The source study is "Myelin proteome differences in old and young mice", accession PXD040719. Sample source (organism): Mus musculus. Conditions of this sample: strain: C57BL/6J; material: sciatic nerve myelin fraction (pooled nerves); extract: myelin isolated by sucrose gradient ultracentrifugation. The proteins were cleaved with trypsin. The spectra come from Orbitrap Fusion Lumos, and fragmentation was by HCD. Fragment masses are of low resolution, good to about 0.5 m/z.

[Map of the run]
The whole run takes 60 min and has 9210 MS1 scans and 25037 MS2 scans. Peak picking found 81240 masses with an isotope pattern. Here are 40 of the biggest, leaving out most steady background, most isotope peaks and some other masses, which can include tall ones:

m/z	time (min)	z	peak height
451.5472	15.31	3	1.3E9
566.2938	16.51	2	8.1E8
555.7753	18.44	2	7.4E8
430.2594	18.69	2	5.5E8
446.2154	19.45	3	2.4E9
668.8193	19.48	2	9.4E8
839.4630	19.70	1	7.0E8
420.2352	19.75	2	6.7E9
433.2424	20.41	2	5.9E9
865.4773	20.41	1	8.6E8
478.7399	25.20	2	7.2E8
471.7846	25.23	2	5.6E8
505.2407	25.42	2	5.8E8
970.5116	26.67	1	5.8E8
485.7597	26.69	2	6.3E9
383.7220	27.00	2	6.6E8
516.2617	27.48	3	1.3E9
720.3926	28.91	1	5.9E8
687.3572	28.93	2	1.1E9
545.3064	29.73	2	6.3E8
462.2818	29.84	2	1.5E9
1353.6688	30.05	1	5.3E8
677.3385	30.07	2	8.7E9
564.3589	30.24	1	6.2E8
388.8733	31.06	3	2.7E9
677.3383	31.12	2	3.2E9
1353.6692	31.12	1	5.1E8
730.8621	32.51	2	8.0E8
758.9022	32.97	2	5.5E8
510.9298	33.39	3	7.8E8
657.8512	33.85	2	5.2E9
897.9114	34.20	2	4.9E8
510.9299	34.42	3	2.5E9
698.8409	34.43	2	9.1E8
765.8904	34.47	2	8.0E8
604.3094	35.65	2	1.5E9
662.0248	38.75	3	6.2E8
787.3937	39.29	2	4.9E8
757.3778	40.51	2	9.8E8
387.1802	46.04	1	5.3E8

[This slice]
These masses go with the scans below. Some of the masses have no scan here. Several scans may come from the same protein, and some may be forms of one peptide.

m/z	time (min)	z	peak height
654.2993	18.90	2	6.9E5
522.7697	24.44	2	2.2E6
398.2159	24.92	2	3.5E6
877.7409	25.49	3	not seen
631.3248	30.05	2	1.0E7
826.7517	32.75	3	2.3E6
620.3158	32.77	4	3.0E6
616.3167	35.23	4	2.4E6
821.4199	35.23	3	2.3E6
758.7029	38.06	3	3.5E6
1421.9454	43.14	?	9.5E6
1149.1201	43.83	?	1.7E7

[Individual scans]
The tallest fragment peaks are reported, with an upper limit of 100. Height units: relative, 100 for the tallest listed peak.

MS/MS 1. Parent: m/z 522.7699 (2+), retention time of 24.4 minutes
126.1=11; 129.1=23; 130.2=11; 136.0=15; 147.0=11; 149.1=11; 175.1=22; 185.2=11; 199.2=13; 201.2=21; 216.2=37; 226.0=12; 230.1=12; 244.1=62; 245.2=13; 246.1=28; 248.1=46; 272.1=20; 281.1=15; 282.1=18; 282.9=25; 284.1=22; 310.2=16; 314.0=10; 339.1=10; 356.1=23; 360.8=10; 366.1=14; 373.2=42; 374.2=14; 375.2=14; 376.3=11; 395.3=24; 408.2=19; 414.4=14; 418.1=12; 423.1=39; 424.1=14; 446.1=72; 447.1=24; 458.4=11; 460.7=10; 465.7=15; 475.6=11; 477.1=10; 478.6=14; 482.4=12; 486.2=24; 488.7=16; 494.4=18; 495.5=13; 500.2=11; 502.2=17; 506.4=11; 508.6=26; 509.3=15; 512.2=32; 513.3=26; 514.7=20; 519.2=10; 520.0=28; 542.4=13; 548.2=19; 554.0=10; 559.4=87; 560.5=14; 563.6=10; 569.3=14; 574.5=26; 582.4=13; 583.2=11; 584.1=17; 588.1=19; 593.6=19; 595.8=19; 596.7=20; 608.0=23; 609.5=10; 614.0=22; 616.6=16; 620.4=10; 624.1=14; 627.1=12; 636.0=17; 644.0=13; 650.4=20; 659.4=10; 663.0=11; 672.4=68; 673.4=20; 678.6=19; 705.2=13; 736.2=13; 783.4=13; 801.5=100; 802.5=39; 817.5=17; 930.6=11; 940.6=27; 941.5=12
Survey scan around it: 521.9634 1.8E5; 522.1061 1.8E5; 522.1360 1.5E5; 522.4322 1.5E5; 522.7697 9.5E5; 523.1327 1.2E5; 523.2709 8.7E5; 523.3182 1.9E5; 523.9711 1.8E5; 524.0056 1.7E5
Labelled peaks: 175.1 = y1 +R; 246.1 = y2 +A; 375.2 = y3 +E; 446.1 = y4 +A; 559.4 = y5 +L; 672.4 = y6 +L; 801.5 = y7 +E; 930.6 = y8 +E; 244.1 = b2 +NE; 373.2 = b3 +E; 486.2 = b4 +L; 226.0 = b2-H2O; 356.1 = b3-NH3; 216.2 = a2; 374.2 = b3 isotope; 447.1 = y4 isotope; 560.5 = y5 isotope; 673.4 = y6 isotope; 802.5 = y7 isotope
Top candidate: NEELLAEAR
Posterior probability: 99%
Source protein: Dystrophin-related protein 2 (Drp2, Q05AA6)

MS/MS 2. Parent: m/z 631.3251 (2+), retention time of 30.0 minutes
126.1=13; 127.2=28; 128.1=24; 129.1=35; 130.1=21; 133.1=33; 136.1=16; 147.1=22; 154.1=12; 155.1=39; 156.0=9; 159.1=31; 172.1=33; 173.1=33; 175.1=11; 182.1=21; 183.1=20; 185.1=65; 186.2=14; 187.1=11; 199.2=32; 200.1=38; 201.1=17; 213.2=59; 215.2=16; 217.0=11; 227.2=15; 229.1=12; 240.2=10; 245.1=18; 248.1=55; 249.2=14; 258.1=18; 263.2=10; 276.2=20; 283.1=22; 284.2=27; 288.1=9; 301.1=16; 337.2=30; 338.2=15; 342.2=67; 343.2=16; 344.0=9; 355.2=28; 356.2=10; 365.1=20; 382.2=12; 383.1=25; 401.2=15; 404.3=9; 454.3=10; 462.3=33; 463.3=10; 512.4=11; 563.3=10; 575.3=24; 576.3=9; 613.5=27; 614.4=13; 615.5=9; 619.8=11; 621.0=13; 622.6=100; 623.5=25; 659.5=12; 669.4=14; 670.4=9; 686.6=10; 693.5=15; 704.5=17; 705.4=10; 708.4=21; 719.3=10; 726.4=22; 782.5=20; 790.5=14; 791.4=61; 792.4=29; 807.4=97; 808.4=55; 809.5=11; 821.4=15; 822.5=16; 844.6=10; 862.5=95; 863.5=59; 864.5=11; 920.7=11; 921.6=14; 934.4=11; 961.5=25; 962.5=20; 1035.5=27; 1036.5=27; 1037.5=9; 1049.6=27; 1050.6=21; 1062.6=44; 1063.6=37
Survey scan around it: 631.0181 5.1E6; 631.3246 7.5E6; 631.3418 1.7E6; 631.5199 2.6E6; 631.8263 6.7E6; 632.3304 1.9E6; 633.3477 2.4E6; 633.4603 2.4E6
Labelled peaks: 147.1 = y1 +K; 276.2 = y2 +E; 462.3 = y3 +W; 575.3 = y4 +L; 704.5 = y5 +E; 791.4 = y6 +S; 862.5 = y7 +A; 961.5 = y8 +V; 1062.6 = y9 +T; 200.1 = b2 +QA; 301.1 = b3 +T; 129.1 = y1-H2O; 182.1 = b2-H2O; 283.1 = b3-H2O; 284.2 = b3-NH3; 382.2 = b4-H2O; 383.1 = b4-NH3; 454.3 = b5-NH3; 669.4 = b7-H2O; 172.1 = a2; 622.6 = precursor-H2O^2; 159.1 = immonium W; 463.3 = y3 isotope; 576.3 = y4 isotope; 705.4 = y5 isotope; 792.4 = y6 isotope; 863.5 = y7 isotope; 1063.6 = y9 isotope
Top candidate: QATVASELWEK
Posterior probability: 99%
Source protein: Dystrophin-related protein 2 (Drp2, Q05AA6)

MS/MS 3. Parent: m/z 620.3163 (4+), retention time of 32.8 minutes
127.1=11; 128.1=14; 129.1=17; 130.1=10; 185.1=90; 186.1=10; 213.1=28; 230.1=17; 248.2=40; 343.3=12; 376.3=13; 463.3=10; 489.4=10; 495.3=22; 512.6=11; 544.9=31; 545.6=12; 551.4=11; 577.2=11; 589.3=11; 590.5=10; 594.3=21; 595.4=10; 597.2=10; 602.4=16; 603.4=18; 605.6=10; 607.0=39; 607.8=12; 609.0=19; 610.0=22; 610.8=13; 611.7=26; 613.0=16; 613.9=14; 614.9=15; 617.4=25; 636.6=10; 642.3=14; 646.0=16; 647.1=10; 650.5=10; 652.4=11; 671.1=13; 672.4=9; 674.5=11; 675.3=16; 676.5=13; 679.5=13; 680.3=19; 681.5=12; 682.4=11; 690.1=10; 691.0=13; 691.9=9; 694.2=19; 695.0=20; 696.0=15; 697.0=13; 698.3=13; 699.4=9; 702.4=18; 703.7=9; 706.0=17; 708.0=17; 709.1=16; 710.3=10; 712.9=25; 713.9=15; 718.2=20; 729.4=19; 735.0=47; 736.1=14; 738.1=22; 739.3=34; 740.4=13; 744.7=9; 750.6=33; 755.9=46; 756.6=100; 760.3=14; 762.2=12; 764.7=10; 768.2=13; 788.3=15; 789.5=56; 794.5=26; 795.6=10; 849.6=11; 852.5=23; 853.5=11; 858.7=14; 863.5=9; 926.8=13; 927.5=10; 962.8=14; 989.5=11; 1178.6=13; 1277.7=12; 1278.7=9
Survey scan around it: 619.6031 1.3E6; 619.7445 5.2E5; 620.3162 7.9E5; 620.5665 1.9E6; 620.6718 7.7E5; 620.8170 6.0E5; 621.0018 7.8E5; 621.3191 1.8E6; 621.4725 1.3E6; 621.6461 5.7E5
Labelled peaks: 376.3 = y3 +NSR; 652.4 = y5 +M(ox)E; 739.3 = y6 +S; 852.5 = y7 +L; 989.5 = y8 +H; 544.9 = y9^2 +V; 646.0 = y11^2 +SD; 702.4 = y12^2 +I; 738.1 = y13^2 +A; 794.5 = y14^2 +L; 858.7 = y15^2 +Q; 962.8 = y17^2 +AH; 755.9 = y20^3 +NDL; 789.5 = y21^3 +V; 213.1 = b2 +LV; 185.1 = a2; 740.4 = y6 isotope; 853.5 = y7 isotope
Top candidate: LVNDLAHQLAISDVHLSM(ox)ENSR
Posterior probability: 99%
Source protein: Dystrophin-related protein 2 (Drp2, Q05AA6)

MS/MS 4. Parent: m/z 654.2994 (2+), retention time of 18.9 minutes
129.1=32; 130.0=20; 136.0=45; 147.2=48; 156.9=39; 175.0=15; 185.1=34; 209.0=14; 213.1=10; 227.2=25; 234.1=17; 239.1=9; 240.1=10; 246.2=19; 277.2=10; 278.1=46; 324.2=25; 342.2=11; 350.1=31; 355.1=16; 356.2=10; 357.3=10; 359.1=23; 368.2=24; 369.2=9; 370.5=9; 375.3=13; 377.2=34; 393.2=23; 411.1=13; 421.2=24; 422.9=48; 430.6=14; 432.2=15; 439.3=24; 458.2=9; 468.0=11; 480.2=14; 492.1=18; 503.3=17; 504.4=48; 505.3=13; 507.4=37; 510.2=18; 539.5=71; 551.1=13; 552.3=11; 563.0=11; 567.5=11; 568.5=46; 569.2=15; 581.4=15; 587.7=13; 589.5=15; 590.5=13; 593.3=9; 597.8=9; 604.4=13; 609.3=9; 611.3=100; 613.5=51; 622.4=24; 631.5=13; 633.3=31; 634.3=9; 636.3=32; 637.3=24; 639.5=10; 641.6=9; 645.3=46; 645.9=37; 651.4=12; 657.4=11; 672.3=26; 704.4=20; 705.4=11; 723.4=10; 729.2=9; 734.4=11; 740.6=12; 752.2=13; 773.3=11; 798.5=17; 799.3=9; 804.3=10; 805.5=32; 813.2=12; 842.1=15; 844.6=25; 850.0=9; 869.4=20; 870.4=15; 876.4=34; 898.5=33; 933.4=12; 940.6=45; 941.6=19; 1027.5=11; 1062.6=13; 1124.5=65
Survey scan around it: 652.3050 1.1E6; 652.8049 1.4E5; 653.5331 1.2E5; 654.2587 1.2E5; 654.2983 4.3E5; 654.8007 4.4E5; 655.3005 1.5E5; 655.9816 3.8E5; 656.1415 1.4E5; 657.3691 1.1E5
Labelled peaks: 147.2 = y1 +K; 246.2 = y2 +V; 375.3 = y3 +E; 504.4 = y4 +E; 651.4 = y5 +M(ox); 798.5 = y6 +F; 869.4 = y7 +A; 940.6 = y8 +A; 539.5 = y9^2 +H; 368.2 = b3 +ETH; 439.3 = b4 +A; 510.2 = b5 +A; 657.4 = b6 +F; 804.3 = b7 +M(ox); 933.4 = b8 +E; 1062.6 = b9 +E; 129.1 = y1-H2O; 213.1 = b2-H2O; 421.2 = b4-H2O; 645.3 = precursor-H2O^2; 505.3 = y4 isotope; 799.3 = y6 isotope; 941.6 = y8 isotope
Top candidate: ETHAAFM(ox)EEVK
Posterior probability: 99%
Source protein: Dystrophin-related protein 2 (Drp2, Q05AA6)

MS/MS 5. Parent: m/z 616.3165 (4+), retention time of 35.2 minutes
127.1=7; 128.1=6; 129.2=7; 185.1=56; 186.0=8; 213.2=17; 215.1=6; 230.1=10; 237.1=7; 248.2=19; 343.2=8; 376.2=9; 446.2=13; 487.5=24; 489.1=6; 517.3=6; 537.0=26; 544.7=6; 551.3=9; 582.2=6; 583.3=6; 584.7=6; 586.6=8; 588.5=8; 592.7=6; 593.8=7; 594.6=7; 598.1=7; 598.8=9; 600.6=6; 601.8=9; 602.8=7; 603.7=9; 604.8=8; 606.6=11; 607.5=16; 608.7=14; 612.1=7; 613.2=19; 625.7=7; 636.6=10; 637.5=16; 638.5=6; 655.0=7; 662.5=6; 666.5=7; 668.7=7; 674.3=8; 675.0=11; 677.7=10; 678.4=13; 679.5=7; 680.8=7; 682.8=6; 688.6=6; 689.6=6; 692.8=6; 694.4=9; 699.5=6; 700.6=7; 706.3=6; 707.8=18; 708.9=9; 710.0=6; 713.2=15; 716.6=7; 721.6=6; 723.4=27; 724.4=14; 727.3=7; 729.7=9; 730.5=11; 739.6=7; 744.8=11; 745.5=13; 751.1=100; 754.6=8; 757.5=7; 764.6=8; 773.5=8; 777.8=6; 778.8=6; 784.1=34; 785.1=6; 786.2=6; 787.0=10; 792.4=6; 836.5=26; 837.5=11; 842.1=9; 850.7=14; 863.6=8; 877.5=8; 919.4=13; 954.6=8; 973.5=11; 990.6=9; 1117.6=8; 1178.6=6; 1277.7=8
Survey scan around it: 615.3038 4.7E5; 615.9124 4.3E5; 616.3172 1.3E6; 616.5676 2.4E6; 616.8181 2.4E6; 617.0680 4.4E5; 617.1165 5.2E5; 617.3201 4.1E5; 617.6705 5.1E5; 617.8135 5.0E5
Against scan 3, the neutral mass is about 16.00 Da lighter. Recurring here: scan 3's b2 and y3. Moved by the same mass, divided by the ion's charge: that scan's y6 to 723.4, y7 to 836.5, y8 to 973.5, y9^2 to 537.0, y12^2 to 694.4.
Labelled peaks: 376.2 = y3 +NSR; 723.4 = y6 +SME; 836.5 = y7 +L; 973.5 = y8 +H; 537.0 = y9^2 +V; 694.4 = y12^2 +ISD; 729.7 = y13^2 +A; 850.7 = y15^2 +QL; 919.4 = y16^2 +H; 613.2 = y16^3; 954.6 = y17^2 +A; 751.1 = y20^3 +NDL; 784.1 = y21^3 +V; 213.2 = b2 +LV; 446.2 = b8^2; 706.3 = y6-NH3; 185.1 = a2; 745.5 = b14^2 or b7-H2O; 724.4 = y6 isotope; 837.5 = y7 isotope
Top candidate: LVNDLAHQLAISDVHLSMENSR
Posterior probability: 99%
Source protein: Dystrophin-related protein 2 (Drp2, Q05AA6)

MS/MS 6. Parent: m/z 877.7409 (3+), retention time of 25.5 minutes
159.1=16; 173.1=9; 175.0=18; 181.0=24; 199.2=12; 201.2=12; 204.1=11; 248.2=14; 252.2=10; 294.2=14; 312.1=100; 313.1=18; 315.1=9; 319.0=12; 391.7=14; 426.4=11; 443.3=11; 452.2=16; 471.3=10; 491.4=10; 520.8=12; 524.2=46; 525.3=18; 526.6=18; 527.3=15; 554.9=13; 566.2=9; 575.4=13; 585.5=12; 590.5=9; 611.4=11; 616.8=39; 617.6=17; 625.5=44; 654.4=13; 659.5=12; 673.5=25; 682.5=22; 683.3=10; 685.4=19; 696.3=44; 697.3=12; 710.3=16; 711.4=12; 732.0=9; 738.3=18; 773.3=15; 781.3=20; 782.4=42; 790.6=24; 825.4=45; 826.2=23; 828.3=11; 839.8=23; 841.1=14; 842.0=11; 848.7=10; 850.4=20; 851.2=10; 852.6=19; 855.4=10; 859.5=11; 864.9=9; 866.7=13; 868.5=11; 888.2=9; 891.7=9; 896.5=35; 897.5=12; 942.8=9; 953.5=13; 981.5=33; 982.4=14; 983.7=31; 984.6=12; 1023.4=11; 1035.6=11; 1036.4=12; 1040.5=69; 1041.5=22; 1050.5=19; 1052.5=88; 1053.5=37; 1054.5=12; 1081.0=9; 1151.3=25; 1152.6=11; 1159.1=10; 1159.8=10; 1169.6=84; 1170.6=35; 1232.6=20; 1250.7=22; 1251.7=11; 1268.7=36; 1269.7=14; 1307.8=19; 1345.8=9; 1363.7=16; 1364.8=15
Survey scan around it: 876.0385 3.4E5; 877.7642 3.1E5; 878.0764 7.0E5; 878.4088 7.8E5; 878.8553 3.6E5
Labelled peaks: 175.0 = y1 +R; 312.1 = y2 +H; 524.2 = y4 +PD; 625.5 = y5 +T; 696.3 = y6 +A; 825.4 = y7 +E; 896.5 = y8 +A; 983.7 = y9 +S; 1040.5 = y10 +G; 1169.6 = y11 +E; 585.5 = y11^2; 1268.7 = y12 +V; 790.6 = y15^2 +PTL; 1159.1 = y22^2; 315.1 = b2 +WQ; 452.2 = b3 +H; 710.3 = b5 +EE; 781.3 = b6 +A; 852.6 = b7 +A; 981.5 = b8 +E; 491.4 = b8^2; 1052.5 = b9 +A; 575.4 = b10^2 +P; 1250.7 = b11 +T; 1363.7 = b12 +L; 732.0 = b13^2 +V; 868.5 = b16^2 +EGS; 294.2 = y2-H2O; 1232.6 = b11-H2O; 682.5 = b12^2 or y13-H2O^2; 159.1 = immonium W; 525.3 = y4 isotope; 697.3 = y6 isotope; 897.5 = y8 isotope; 982.4 = b8 isotope; 984.6 = y9 isotope; 1041.5 = y10 isotope; 1053.5 = b9 isotope; 1170.6 = y11 isotope; 1251.7 = b11 isotope; 1269.7 = y12 isotope; 1364.8 = b12 isotope
Top candidate: WQHEEAAEAPTLVEGSAEATPDHR
Posterior probability: 99%
Source protein: Dystrophin-related protein 2 (Drp2, Q05AA6)

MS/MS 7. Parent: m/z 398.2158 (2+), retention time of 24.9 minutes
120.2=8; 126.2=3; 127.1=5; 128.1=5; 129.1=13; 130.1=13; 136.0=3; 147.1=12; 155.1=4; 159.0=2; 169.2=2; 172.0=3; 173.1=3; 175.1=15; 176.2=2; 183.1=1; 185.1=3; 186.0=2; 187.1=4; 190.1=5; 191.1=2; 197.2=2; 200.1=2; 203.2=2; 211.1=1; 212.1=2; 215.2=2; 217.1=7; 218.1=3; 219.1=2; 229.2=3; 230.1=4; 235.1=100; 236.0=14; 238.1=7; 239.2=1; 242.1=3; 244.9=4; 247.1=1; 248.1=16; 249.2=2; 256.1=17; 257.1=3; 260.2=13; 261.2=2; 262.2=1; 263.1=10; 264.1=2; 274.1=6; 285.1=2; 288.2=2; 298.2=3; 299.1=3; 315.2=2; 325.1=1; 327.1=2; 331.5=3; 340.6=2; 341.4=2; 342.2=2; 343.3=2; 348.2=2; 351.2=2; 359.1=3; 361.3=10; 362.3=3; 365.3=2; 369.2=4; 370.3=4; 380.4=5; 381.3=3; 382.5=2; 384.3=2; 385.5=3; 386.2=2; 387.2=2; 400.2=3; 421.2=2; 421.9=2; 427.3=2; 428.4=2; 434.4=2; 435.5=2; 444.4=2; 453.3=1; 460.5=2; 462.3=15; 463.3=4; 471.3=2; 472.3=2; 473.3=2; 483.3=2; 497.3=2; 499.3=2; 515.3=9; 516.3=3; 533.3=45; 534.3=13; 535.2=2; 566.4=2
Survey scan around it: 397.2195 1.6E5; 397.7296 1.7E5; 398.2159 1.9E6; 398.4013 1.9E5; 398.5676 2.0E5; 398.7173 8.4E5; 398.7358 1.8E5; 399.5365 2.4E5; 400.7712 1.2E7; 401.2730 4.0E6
Labelled peaks: 147.1 = y1 +K; 260.2 = y2 +L; 361.3 = y3 +T; 462.3 = y4 +T; 533.3 = y5 +A; 263.1 = b2 +DF; 129.1 = y1-H2O; 130.1 = y1-NH3; 242.1 = y2-H2O; 343.3 = y3-H2O; 515.3 = y5-H2O; 235.1 = a2; 362.3 = y3 isotope; 463.3 = y4 isotope; 534.3 = y5 isotope
Top candidate: DFATTLK
Posterior probability: 99%
Source protein: Dystrophin-related protein 2 (Drp2, Q05AA6)

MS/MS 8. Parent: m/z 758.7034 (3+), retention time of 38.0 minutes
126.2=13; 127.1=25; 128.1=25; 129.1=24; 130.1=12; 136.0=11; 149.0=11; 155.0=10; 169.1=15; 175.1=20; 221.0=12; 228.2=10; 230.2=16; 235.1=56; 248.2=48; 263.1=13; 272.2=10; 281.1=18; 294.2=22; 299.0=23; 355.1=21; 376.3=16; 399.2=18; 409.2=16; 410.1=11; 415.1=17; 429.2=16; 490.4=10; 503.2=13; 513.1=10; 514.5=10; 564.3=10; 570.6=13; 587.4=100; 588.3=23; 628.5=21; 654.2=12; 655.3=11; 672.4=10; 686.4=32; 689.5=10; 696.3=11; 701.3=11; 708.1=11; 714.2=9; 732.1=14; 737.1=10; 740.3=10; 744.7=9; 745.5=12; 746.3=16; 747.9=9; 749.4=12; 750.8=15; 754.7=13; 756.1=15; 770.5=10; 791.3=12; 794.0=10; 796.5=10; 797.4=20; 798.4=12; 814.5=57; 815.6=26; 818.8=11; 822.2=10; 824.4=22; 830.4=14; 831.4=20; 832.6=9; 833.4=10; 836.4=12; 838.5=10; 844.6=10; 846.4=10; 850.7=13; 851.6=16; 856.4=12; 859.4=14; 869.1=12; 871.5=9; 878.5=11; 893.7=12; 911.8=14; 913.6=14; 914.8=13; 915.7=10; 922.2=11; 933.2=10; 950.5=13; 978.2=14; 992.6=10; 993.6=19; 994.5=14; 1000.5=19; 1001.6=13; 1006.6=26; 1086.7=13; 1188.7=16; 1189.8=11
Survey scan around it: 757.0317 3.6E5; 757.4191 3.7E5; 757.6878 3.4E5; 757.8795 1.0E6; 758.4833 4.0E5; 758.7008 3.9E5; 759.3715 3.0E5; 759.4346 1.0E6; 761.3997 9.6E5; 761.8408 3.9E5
Labelled peaks: 175.1 = y1 +R; 490.4 = y3 +WE; 587.4 = y4 +P; 686.4 = y5 +V; 814.5 = y6 +Q; 913.6 = y7 +V; 1188.7 = y10 +STS; 978.2 = y17^2; 1006.6 = y18^2 +G; 263.1 = b2 +DF; 844.6 = b16^2; 796.5 = y6-H2O; 797.4 = y6-NH3; 399.2 = b4-H2O; 235.1 = a2; 588.3 = y4 isotope; 798.4 = y6-NH3 isotope; 815.6 = y6 isotope; 1189.8 = y10 isotope
Top candidate: DFGPGSQHFLSTSVQVPWER
Posterior probability: 99%
Source protein: Dystrophin-related protein 2 (Drp2, Q05AA6)

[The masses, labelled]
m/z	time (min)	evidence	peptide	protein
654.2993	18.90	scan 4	ETHAAFM(ox)EEVK	Drp2
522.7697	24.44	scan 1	NEELLAEAR	Drp2
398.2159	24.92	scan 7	DFATTLK	Drp2
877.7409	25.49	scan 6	WQHEEAAEAPTLVEGSAEATPDHR	Drp2
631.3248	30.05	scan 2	QATVASELWEK	Drp2
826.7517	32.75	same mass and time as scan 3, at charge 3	LVNDLAHQLAISDVHLSM(ox)ENSR	Drp2
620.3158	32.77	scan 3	LVNDLAHQLAISDVHLSM(ox)ENSR	Drp2
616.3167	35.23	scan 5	LVNDLAHQLAISDVHLSMENSR	Drp2
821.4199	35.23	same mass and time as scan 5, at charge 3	LVNDLAHQLAISDVHLSMENSR	Drp2
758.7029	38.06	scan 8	DFGPGSQHFLSTSVQVPWER	Drp2
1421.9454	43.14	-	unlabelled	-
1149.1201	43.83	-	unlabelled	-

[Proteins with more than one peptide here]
- Scans 1, 2, 3, 4, 5, 6, 7 and 8: 7 peptides of Dystrophin-related protein 2 (Drp2, Q05AA6). These scans cover residues 143-153, 204-214, 291-312, 341-360, 668-674 and 808-840 of its 957 residues.